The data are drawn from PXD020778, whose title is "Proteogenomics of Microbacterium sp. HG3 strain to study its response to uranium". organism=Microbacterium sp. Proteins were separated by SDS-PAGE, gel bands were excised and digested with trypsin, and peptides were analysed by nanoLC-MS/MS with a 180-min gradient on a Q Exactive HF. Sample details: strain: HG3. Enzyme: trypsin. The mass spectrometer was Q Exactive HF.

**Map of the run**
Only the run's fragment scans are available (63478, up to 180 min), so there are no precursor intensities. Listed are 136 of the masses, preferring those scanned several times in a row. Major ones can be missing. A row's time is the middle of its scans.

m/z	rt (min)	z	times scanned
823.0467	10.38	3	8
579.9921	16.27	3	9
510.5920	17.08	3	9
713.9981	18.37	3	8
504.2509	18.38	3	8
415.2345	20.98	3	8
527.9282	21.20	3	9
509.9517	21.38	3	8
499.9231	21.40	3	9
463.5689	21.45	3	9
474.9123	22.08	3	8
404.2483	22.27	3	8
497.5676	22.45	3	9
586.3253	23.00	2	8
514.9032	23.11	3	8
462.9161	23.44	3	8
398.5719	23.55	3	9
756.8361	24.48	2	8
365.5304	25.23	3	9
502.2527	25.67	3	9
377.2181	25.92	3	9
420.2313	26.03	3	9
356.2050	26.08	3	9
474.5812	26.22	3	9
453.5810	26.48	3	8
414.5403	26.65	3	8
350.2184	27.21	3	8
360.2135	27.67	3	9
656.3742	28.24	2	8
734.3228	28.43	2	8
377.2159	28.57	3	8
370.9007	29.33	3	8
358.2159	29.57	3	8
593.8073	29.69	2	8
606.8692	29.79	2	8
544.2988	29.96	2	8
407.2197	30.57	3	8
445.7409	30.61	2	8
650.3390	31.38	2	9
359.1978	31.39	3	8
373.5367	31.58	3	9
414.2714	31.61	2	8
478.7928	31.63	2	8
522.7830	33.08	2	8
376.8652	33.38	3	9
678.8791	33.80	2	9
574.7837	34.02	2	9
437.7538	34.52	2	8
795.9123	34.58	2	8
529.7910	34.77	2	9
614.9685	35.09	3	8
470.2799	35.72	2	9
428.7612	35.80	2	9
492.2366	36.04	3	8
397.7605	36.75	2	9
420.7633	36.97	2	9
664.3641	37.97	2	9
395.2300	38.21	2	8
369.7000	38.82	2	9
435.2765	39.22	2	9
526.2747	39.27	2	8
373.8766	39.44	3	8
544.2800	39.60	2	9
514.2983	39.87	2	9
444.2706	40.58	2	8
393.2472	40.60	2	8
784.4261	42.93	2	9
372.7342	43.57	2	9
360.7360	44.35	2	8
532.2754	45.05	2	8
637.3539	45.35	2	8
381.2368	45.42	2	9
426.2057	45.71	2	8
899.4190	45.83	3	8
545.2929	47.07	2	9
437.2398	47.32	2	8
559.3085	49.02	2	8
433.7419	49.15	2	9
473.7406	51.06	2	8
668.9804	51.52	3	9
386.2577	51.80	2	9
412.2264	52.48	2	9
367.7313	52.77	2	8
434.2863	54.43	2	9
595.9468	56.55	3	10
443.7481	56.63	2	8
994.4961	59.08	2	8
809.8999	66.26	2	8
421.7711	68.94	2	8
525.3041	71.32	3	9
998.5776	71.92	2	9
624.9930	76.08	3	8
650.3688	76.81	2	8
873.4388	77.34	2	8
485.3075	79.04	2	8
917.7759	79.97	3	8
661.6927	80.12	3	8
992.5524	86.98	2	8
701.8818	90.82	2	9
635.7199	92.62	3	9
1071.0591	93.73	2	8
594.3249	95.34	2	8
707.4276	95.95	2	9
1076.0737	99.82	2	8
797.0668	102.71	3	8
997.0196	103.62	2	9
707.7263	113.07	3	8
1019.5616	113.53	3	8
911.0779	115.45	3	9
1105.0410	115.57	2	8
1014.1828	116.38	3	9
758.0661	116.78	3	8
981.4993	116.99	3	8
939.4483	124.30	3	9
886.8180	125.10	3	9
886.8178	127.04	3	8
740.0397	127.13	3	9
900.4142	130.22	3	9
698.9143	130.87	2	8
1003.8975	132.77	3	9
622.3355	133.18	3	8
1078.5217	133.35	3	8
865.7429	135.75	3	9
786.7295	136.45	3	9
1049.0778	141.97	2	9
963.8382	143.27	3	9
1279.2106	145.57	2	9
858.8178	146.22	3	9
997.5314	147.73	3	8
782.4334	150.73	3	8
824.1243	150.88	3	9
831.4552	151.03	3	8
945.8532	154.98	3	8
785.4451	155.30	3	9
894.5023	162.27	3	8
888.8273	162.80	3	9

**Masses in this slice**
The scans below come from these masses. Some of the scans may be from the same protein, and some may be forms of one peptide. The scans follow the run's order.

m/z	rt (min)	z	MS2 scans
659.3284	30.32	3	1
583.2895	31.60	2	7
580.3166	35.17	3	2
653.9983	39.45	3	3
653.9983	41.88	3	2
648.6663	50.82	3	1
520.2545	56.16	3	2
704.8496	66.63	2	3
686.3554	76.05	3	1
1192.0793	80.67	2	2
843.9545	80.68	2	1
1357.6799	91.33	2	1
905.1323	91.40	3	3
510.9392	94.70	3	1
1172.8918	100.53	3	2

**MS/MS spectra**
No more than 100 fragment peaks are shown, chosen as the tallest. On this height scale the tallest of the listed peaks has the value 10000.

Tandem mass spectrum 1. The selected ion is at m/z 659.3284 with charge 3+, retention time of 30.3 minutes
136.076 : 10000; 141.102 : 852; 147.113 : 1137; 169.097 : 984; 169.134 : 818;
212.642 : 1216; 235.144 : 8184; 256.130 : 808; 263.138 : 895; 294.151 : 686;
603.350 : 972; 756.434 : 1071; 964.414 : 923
Peptide matches:
* YVM[+15.9949]NDVDRHGGIPVIM[+15.9949]K (weak, 45%)
* YVM[+15.9949]NDVDRHGGIPVLM[+15.9949]K (weak, 45%)
Mass alone cannot separate the I and L versions.
Source protein: Dihydroxy-acid dehydratase (ilvD, A0AAD3X7C0, Microbacterium maritypicum)
Labelled peaks (top candidate):
  136.076 imm(Y)
  235.144 a2
  147.113 y1
  756.434 y7-17
  603.350 y5
  263.138 b2
  294.151 y2

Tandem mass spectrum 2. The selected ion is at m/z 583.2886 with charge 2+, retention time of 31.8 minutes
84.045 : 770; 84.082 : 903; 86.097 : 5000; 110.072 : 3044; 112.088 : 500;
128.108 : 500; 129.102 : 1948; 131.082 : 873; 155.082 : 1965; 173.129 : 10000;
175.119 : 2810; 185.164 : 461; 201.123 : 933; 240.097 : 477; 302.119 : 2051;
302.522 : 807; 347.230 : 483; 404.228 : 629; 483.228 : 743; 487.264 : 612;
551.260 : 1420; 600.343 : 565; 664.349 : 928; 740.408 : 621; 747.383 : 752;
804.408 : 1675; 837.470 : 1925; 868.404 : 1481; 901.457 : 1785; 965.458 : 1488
Peptide matches:
* SIPGM[+15.9949]LM[+15.9949]ASAR (very strong, 99%)
Source protein: Dihydroxy-acid dehydratase (ilvD, A0AAD3X7C0, Microbacterium maritypicum)
Labelled peaks:
  173.129 a2
  86.097 imm(L/I)
  175.119 y1
  302.119 PGM[+15.9949] internal
  155.082 PG internal
  901.457 y9-64
  804.408 y8-64
  965.458 y9
  868.404 y8
  551.260 y5
  201.123 b2
  664.349 y6
  747.383 y7-64
  483.228 y9^2
  404.228 y4
  487.264 y5-64
  600.343 y6-64
  112.088 imm(R-17)

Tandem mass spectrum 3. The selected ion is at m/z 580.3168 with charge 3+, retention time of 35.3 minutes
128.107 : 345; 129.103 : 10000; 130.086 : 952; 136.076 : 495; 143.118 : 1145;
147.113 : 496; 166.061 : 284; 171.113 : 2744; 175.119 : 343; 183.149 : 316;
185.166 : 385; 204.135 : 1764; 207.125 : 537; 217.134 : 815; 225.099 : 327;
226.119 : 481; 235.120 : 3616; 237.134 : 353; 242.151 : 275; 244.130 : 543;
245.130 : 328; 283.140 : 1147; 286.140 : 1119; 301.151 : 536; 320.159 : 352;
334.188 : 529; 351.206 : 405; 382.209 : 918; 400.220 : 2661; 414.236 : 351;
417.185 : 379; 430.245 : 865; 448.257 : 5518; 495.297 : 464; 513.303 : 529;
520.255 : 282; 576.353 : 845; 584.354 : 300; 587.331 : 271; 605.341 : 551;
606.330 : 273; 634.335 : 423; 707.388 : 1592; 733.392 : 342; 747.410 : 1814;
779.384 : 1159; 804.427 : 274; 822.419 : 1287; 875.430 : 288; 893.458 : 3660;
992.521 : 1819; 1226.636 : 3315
Peptide matches:
* IGDKVPHVADMKPFGK (very strong, 99%)
Source protein: Dihydroxy-acid dehydratase (ilvD, A0AAD3X7C0, Microbacterium maritypicum)
Labelled peaks:
  129.103 y1-18
  448.257 y4
  893.458 y8
  235.120 PH internal
  1226.636 y11
  171.113 b2
  400.220 GDKV internal
  992.521 y9
  747.410 b7
  204.135 y2
  707.388 y6
  822.419 y7
  143.118 a2
  286.140 b3
  130.086 y1-17
  430.245 y4-18
  576.353 y5
  217.134 PF-28 internal
  244.130 DK internal
  207.125 PH-28 internal
  301.151 GDK internal
  334.188 VPH internal
  513.303 b5
  147.113 y1
  495.297 b5-18
  351.206 y3
  237.134 HV internal
  414.236 b4
  245.130 PF internal
  875.430 y8-18
  520.255 PHVAD internal
  804.427 y15-18^2

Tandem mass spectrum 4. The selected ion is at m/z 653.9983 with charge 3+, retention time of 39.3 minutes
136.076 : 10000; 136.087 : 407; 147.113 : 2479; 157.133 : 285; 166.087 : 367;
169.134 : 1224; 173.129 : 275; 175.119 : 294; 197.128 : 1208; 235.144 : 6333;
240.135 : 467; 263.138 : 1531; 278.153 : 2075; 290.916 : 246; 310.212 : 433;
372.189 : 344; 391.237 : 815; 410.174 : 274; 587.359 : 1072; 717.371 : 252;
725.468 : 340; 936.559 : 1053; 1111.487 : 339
Peptide matches:
* YVM[+15.9949]NDVDRHGGIPVIMK (weak, 45%)
* YVM[+15.9949]NDVDRHGGIPVLMK (weak, 45%)
Mass alone cannot separate the I and L versions.
Source protein: Dihydroxy-acid dehydratase (ilvD, A0AAD3X7C0, Microbacterium maritypicum)
Labelled peaks (top candidate):
  136.076 imm(Y)
  235.144 a2
  147.113 y1
  278.153 y2
  263.138 b2
  169.134 PV-28 internal
  197.128 PV internal
  587.359 y5
  391.237 y3
  310.212 IPV internal
  410.174 b3

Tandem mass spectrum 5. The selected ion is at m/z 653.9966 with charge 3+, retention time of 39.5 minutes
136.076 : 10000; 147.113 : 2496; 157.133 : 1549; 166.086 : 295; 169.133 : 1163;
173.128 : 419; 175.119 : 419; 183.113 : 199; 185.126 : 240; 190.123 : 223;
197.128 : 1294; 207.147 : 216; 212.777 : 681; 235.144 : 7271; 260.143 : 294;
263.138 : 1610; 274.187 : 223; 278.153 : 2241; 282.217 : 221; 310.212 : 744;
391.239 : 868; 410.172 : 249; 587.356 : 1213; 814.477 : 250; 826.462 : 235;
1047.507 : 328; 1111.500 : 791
Peptide matches:
* YVM[+15.9949]NDVDRHGGIPVIMK (weak, 45%)
* YVM[+15.9949]NDVDRHGGIPVLMK (weak, 45%)
Mass alone cannot separate the I and L versions.
Source protein: Dihydroxy-acid dehydratase (ilvD, A0AAD3X7C0, Microbacterium maritypicum)
Labelled peaks (top candidate):
  136.076 imm(Y)
  235.144 a2
  147.113 y1
  278.153 y2
  263.138 b2
  197.128 PV internal
  587.356 y5
  169.133 PV-28 internal
  391.239 y3
  310.212 IPV internal
  260.143 y2-18
  814.477 y8
  410.172 b3

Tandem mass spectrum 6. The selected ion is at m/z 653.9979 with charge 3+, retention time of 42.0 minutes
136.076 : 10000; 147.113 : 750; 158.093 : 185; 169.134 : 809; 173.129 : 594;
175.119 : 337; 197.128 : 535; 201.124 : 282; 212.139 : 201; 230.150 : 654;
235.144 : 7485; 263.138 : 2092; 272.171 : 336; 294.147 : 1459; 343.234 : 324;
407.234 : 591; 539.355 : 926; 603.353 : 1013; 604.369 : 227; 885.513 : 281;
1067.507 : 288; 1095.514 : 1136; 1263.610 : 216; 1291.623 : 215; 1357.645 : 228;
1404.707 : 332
Peptide matches:
* YVMNDVDRHGGIPVIM[+15.9949]K (weak, 45%)
* YVMNDVDRHGGIPVLM[+15.9949]K (weak, 45%)
Mass alone cannot separate the I and L versions.
Source protein: Dihydroxy-acid dehydratase (ilvD, A0AAD3X7C0, Microbacterium maritypicum)
Labelled peaks (top candidate):
  136.076 imm(Y)
  235.144 a2
  263.138 b2
  294.147 y2
  603.353 y5
  539.355 y5-64
  169.134 PV-28 internal
  147.113 y1
  230.150 y2-64
  407.234 y3
  197.128 PV internal
  343.234 y3-64
  1357.645 b12

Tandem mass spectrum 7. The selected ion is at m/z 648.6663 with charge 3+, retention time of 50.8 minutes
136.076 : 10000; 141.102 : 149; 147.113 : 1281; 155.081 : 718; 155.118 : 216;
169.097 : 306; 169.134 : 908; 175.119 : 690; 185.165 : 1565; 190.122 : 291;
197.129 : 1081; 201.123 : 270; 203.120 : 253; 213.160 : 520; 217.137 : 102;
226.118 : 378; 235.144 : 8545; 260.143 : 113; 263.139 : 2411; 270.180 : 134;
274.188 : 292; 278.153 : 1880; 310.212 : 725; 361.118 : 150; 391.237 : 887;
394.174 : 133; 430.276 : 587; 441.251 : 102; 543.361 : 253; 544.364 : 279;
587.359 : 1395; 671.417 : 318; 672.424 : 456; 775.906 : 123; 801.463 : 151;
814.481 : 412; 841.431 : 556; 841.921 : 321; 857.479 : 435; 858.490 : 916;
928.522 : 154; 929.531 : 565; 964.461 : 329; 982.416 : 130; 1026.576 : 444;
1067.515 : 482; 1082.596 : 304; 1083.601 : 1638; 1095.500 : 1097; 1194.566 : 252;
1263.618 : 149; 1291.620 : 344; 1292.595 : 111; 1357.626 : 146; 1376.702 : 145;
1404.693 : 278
Peptide matches:
* YVMNDVDRHGGIPVIMK (weak, 45%)
* YVMNDVDRHGGIPVLMK (weak, 45%)
Mass alone cannot separate the I and L versions.
Source protein: Dihydroxy-acid dehydratase (ilvD, A0AAD3X7C0, Microbacterium maritypicum)
Labelled peaks (top candidate):
  136.076 imm(Y)
  235.144 a2
  263.139 b2
  278.153 y2
  587.359 y5
  147.113 y1
  197.129 PV internal
  169.134 PV-28 internal
  391.237 y3
  310.212 IPV internal
  841.431 y15^2
  814.481 y8
  361.118 MND internal
  1357.626 b12
  394.174 b3
  775.906 y14^2
  260.143 y2-18
  441.251 PVIM internal
Probably mixed in: LVGPAGEQIGVVR, charge 2, m/z 647.88; its peaks: y1 175.119, b2 213.160, b3 270.180, y2 274.188, y4 430.276, y5 543.361, y6 671.417, y8 857.479, y9 928.522, y11 1082.596

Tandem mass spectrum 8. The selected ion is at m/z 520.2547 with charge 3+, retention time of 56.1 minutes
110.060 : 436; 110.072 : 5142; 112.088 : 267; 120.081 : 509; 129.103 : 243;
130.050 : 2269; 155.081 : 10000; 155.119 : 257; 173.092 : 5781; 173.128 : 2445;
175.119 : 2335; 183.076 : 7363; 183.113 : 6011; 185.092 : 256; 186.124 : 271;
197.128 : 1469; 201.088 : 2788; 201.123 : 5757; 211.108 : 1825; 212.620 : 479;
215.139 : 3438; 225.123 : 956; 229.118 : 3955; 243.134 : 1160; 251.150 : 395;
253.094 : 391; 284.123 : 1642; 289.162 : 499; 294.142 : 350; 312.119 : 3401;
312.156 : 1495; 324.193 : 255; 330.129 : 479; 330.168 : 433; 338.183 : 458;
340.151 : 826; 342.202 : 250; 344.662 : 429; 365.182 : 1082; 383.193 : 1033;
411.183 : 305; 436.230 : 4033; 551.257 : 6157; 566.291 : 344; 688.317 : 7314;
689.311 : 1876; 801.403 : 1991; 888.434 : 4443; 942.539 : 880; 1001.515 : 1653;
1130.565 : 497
Peptide matches:
* EAEVELSLHDFNR (very strong, 99%)
Source protein: Dihydroxy-acid dehydratase (ilvD, A0AAD3X7C0, Microbacterium maritypicum)
Labelled peaks:
  183.076 b2-18
  688.317 y5
  551.257 y4
  183.113 LS-18 internal
  173.092 a2
  201.123 LS internal
  110.072 imm(H)
  888.434 y7
  436.230 y3
  229.118 EV internal
  215.139 EL-28 internal
  312.119 b3-18
  201.088 b2
  173.128 LS-28 internal
  175.119 y1
  801.403 y6
  211.108 EV-18 internal
  1001.515 y8
  312.156 ELS-18 internal
  243.134 EL internal
  225.123 EL-18 internal
  120.081 imm(F)
  289.162 y2
  1130.565 y9
  330.129 b3
  338.183 SLH internal
  330.168 ELS internal
  344.662 y5^2
  251.150 LH internal
  253.094 HD internal
  411.183 b4-18
  112.088 imm(R-17)
  324.193 VEL-18 internal
  342.202 VEL internal

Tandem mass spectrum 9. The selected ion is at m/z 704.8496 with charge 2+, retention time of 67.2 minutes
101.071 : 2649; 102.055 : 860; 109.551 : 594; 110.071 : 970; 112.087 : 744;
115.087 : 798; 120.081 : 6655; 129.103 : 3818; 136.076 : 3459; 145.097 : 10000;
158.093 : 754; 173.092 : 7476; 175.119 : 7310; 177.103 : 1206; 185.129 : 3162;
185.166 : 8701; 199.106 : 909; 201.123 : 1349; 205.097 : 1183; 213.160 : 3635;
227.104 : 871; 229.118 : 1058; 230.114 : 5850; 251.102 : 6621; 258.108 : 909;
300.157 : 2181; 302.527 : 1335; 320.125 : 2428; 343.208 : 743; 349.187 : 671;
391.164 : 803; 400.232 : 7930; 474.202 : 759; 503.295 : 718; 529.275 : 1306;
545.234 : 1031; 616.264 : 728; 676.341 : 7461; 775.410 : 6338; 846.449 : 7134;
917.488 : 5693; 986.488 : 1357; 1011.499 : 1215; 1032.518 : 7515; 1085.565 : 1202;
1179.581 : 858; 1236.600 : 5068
Peptide matches:
* TAGFDAAVFEGPAR (very strong, 99%)
Source protein: Dihydroxy-acid dehydratase (ilvD, A0AAD3X7C0, Microbacterium maritypicum)
Labelled peaks:
  145.097 a2
  400.232 y4
  1032.518 y10
  173.092 b2
  676.341 y6
  175.119 y1
  846.449 y8
  120.081 imm(F)
  775.410 y7
  230.114 b3
  917.488 y9
  1236.600 y12
  320.125 GFD internal
  529.275 y5
  177.103 GF-28 internal
  205.097 GF internal
  545.234 b6-18
  258.108 DAA internal
  102.055 imm(E)
  1179.581 y11
  391.164 AGFD internal
  474.202 b5-18
  158.093 y1-17
  112.087 imm(R-17)
  343.208 y3

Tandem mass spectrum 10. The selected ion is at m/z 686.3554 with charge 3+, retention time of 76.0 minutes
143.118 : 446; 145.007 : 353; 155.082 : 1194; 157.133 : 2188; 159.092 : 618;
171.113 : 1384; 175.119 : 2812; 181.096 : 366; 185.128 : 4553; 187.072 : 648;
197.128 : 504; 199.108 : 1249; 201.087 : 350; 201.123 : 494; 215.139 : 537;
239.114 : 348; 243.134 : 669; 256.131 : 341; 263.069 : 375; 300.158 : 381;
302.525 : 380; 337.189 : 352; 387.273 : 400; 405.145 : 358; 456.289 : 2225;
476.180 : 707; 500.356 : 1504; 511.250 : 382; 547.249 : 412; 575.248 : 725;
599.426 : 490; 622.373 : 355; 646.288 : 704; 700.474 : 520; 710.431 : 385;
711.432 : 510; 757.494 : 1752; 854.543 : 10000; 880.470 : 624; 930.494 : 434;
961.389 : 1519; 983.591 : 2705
Peptide matches:
* AAM[+15.9949]DAVAEGEIEPGTVIVIR (very strong, 99%)
Source protein: Dihydroxy-acid dehydratase (ilvD, A0AAD3X7C0, Microbacterium maritypicum)
Labelled peaks:
  854.543 y8
  175.119 y1
  983.591 y9
  757.494 y7
  961.389 b10
  500.356 y4
  171.113 AV internal
  155.082 PG internal
  575.248 b6
  476.180 b5
  646.288 b7
  243.134 EI internal
  187.072 DA internal
  215.139 EI-28 internal
  700.474 y6
  201.123 TV internal
  599.426 y5
  143.118 AV-28 internal
  387.273 y3
  511.250 b6-64
  300.158 VAE internal
  263.069 M[+15.9949]D internal
  405.145 b4
  201.087 AE internal
  256.131 PGT internal

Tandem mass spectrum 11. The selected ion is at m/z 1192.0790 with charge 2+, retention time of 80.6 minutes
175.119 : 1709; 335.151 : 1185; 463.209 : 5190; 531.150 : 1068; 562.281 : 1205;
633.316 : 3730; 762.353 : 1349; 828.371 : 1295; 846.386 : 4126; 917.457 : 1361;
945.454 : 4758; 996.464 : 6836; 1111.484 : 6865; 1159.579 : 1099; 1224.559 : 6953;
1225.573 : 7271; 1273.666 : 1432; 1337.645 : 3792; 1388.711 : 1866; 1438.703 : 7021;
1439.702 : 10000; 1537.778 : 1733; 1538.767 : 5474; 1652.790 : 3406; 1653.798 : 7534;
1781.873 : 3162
Peptide matches:
* LSDGTEKDVTIIDSFEAVGAC[+57.0215]R (very strong, 99%)
Source protein: Dihydroxy-acid dehydratase (ilvD, A0AAD3X7C0, Microbacterium maritypicum)
Labelled peaks:
  1439.702 y13 13C
  1438.703 y13
  1224.559 y11
  1111.484 y10
  996.464 y9
  463.209 y4
  945.454 b9
  846.386 b8
  1337.645 y12
  633.316 y6
  1652.790 y15
  1537.778 y14
  175.119 y1
  917.457 a9
  762.353 y7
  828.371 b8-18
  562.281 y5
  335.151 y2
  1159.579 b11

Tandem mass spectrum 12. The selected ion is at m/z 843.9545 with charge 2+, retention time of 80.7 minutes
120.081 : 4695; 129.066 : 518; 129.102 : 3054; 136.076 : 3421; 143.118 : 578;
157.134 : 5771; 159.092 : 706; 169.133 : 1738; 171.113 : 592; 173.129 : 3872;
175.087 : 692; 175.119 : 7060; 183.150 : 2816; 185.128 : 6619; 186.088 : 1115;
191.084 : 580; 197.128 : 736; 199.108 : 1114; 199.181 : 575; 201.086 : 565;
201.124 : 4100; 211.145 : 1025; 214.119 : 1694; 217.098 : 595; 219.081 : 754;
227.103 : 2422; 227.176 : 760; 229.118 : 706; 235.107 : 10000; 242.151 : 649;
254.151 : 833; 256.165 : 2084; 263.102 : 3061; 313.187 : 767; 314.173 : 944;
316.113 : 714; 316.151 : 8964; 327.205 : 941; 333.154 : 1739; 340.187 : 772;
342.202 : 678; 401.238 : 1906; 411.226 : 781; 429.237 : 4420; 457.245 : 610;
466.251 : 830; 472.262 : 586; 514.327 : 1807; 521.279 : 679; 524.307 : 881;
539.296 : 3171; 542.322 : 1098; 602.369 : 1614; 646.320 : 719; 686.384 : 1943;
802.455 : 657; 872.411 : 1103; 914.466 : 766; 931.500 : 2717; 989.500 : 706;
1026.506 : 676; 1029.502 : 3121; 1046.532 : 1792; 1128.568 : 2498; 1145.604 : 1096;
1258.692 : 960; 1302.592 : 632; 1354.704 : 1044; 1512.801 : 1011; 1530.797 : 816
Peptide matches:
* SLDLLVDEAELASRR (very strong, 99%)
Source protein: Dihydroxy-acid dehydratase (ilvD, A0AAD3X7C0, Microbacterium maritypicum)
Labelled peaks:
  316.151 b3
  175.119 y1
  429.237 b4
  201.124 b2
  173.129 a2
  1029.502 y9-17
  931.500 y8
  1128.568 y10-17
  686.384 y12^2
  401.238 a4
  514.327 a5
  1046.532 y9
  602.369 y5
  542.322 b5
  1145.604 y10
  1512.801 b14
  1258.692 y11
  314.173 AEL internal
  524.307 b5-18
  466.251 y8^2
  411.226 b4-18
  914.466 y8-17
  316.113 DEA internal
  342.202 LDL internal
  802.455 y7
  457.245 y8-18^2
  472.262 y4-17

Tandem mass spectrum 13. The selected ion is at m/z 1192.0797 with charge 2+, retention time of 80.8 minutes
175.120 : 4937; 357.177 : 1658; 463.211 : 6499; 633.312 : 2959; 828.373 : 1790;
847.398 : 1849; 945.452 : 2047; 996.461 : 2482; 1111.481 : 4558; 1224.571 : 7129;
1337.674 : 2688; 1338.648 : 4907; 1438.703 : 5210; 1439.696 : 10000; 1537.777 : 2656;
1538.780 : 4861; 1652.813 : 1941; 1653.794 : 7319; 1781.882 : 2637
The same precursor as scan 11 and at about the same time. The peaks in common include that scan's y6, y9, y10, y11, y12, y13, y14 and y15.
Peptide matches:
* LSDGTEKDVTIIDSFEAVGAC[+57.0215]R (strong, 90%)
Source protein: Dihydroxy-acid dehydratase (ilvD, A0AAD3X7C0, Microbacterium maritypicum)
Labelled peaks:
  1224.571 y11
  463.211 y4
  1438.703 y13
  175.120 y1
  1538.780 y14 13C
  1111.481 y10
  633.312 y6
  1337.674 y12
  1537.777 y14
  996.461 y9
  945.452 b9
  1652.813 y15
  828.373 b8-18
  357.177 EAVG internal

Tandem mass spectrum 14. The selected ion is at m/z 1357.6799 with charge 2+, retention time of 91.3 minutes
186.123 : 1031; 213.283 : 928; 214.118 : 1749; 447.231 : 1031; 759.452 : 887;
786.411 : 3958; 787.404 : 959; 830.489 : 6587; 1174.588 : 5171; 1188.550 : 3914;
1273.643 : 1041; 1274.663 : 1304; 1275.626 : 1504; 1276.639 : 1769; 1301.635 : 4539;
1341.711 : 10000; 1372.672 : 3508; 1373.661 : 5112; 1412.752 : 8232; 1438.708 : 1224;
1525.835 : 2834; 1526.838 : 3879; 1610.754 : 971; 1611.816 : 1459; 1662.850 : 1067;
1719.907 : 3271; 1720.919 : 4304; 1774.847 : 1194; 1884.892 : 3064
Peptide matches:
* FSGGTTGLC[+57.0215]IGHIAPEAVDAGPIAFVR selected as M+1 (weak, 60%)
Source protein: Dihydroxy-acid dehydratase (ilvD, A0AAD3X7C0, Microbacterium maritypicum), if the peptide is right
Labelled peaks:
  1341.711 y13
  1412.752 y14
  830.489 y8
  1301.635 b13
  1720.919 y17 13C
  1188.550 b12
  1526.838 y15 13C
  1372.672 b14
  1719.907 y17
  1525.835 y15
  1274.663 y26-18^2
  1273.643 a13
  759.452 y7

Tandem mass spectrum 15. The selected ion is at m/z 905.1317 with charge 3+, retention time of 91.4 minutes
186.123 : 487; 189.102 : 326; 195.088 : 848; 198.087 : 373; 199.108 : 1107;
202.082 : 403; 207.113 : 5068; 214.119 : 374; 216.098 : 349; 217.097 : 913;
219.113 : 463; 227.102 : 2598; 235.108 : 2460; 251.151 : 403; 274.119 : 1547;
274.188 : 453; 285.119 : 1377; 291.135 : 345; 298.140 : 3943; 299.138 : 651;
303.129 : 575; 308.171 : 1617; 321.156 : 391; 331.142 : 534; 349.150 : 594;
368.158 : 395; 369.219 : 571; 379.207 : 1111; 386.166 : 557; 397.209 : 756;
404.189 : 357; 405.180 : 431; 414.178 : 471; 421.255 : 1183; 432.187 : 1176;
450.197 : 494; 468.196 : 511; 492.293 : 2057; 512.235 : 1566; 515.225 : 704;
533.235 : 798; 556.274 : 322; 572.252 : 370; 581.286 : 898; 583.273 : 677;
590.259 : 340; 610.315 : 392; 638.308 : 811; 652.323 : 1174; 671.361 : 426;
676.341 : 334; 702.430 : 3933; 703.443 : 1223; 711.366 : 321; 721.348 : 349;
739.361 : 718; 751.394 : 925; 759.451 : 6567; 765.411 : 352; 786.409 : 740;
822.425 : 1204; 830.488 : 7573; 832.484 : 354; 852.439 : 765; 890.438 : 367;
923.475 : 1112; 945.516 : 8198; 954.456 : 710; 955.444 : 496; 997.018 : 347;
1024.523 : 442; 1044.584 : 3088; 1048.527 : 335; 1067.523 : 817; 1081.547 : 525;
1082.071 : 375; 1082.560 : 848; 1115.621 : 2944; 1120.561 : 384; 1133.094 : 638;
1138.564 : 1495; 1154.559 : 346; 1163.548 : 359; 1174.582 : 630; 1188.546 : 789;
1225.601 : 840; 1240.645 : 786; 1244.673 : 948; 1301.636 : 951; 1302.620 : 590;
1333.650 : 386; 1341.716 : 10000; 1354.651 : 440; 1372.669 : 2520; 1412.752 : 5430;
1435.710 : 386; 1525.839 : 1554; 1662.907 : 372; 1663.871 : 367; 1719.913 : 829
Peptide matches:
* FSGGTTGLC[+57.0215]IGHIAPEAVDAGPIAFVR (very strong, 99%)
Source protein: Dihydroxy-acid dehydratase (ilvD, A0AAD3X7C0, Microbacterium maritypicum)
Labelled peaks:
  1341.716 y13
  945.516 y9
  830.488 y8
  759.451 y7
  1412.752 y14
  207.113 a2
  298.140 APE internal
  702.430 y6
  1044.584 y10
  1115.621 y11
  227.102 PE internal
  1372.669 b14
  235.108 b2
  492.293 y4
  308.171 IGH internal
  512.235 PEAVD internal
  1525.839 y15
  274.119 b3-18
  421.255 y3
  432.187 b5-18
  379.207 GHIA internal
  199.108 PE-28 internal
  1301.636 b13
  1244.673 y12
  217.097 b2-18
  195.088 GH internal
  1719.913 y17
  533.235 b6-18
  1188.546 b12
  397.209 PEAV internal
  583.273 PEAVDA internal
  349.150 b4
  303.129 SGGT internal
  331.142 b4-18
  450.197 b5
  219.113 AF internal
  274.188 y2
  1354.651 b14-18
  671.361 y13^2
  202.082 SGG internal
  251.151 HI internal
  321.156 a4
  1082.071 y21^2
  198.087 GGT-18 internal
  1662.907 y16
  216.098 GGT internal
  721.348 b8
  997.018 y19^2
  590.259 b7-18

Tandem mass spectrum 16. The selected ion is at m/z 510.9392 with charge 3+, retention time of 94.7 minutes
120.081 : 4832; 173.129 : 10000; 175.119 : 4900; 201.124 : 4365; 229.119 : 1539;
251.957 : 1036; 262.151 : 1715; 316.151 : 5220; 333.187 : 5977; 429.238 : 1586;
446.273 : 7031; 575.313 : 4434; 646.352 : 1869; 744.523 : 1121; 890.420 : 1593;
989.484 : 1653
Relative to scan 12, the neutral mass is about 156.10 Da lighter. The peaks in common include that scan's b2, b3, b4 and y1. Shifted by that mass: that scan's y5 to 446.273 (y4 here), y7 to 646.352 (y6 here), y9 to 890.420 (y8 here), y10 to 989.484 (y9 here).
Peptide matches:
* SLDLLVDEAELASR (very strong, 99%)
Source protein: Dihydroxy-acid dehydratase (ilvD, A0AAD3X7C0, Microbacterium maritypicum)
Labelled peaks:
  173.129 a2
  446.273 y4
  333.187 y3
  316.151 b3
  175.119 y1
  575.313 y5
  201.124 b2
  646.352 y6
  262.151 y2
  989.484 y9
  890.420 y8
  429.238 b4
  229.119 LD internal

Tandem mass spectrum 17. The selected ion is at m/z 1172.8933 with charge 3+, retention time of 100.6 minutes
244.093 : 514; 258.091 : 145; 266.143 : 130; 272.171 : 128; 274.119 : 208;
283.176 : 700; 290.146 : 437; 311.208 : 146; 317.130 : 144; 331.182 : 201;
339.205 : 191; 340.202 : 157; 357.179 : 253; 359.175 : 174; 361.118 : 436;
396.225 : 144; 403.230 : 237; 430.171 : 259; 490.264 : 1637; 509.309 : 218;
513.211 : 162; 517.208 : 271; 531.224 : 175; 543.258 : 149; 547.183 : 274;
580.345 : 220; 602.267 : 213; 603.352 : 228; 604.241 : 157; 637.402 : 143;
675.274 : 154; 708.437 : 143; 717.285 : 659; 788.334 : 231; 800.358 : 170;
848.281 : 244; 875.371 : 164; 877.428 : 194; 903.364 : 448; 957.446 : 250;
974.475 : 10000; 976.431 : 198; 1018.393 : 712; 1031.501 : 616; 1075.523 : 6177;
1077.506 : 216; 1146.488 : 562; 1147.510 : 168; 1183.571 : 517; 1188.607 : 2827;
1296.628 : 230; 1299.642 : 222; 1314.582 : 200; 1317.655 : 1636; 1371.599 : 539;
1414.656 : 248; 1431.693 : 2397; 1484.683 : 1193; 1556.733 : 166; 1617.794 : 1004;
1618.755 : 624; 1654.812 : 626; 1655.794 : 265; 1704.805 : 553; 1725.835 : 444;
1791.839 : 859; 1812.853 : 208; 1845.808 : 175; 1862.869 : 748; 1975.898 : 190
Peptide matches:
* AVGMGDADWDKPQIGIASSWNEITPC[+57.0215]NLSLDR (very strong, 99%)
Source protein: Dihydroxy-acid dehydratase (ilvD, A0AAD3X7C0, Microbacterium maritypicum)
Labelled peaks:
  974.475 y8
  1075.523 y9
  1188.607 y10
  1431.693 y12
  490.264 y4
  1317.655 y11
  1484.683 b14
  1617.794 y13
  1791.839 y15
  1862.869 y16
  1018.393 b10
  717.285 b8
  1654.812 b16
  1146.488 b11
  1704.805 y14
  1371.599 b13
  244.093 NE internal
  903.364 b9
  1725.835 b17
  290.146 y2
  361.118 GMGD internal
  517.208 SWNE internal
  430.171 WNE internal
  357.179 NEI internal
  957.446 y8-17
  1414.656 y12-17
  403.230 y3
  603.352 y5
  1299.642 y11-18
  580.345 PQIGIA internal
  509.309 PQIGI internal
  602.267 b7
  274.119 SW internal
  1812.853 b18
  331.182 a4
  877.428 y7
  339.205 PQI internal
  531.224 b6
  359.175 b4
  875.371 a9
  513.211 b6-18
  543.258 WNEI internal
  258.091 PC[+57.0215] internal
  396.225 PQIG internal

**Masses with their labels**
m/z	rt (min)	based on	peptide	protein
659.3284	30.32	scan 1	YVM[+15.9949]NDVDRHGGIPVIM[+15.9949]K (I or L uncertain)	ilvD
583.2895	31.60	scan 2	SIPGM[+15.9949]LM[+15.9949]ASAR	ilvD
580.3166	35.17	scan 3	IGDKVPHVADMKPFGK	ilvD
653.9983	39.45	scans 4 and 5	YVM[+15.9949]NDVDRHGGIPVIMK (I or L uncertain)	ilvD
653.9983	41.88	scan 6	YVMNDVDRHGGIPVIM[+15.9949]K (I or L uncertain)	ilvD
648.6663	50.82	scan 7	YVMNDVDRHGGIPVIMK (I or L uncertain)	ilvD
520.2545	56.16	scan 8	EAEVELSLHDFNR	ilvD
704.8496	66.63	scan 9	TAGFDAAVFEGPAR	ilvD
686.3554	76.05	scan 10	AAM[+15.9949]DAVAEGEIEPGTVIVIR	ilvD
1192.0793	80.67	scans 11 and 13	LSDGTEKDVTIIDSFEAVGAC[+57.0215]R	ilvD
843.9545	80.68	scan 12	SLDLLVDEAELASRR	ilvD
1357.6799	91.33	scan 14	FSGGTTGLC[+57.0215]IGHIAPEAVDAGPIAFVR selected as M+1 (uncertain)	ilvD, if the peptide is right
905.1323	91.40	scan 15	FSGGTTGLC[+57.0215]IGHIAPEAVDAGPIAFVR	ilvD
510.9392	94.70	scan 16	SLDLLVDEAELASR	ilvD
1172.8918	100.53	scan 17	AVGMGDADWDKPQIGIASSWNEITPC[+57.0215]NLSLDR	ilvD

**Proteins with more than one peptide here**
- Scans 1, 2, 3, 4, 5, 6, 7, 8, 9, 10, 11, 12, 13, 15, 16 and 17: 11 peptides of Dihydroxy-acid dehydratase (ilvD, A0AAD3X7C0, Microbacterium maritypicum). These scans cover residues 36-67, 137-147, 167-188, 300-345, 411-424, 431-450, 487-513 and 526-540 of its 572 residues. Scan 14 may belong here too.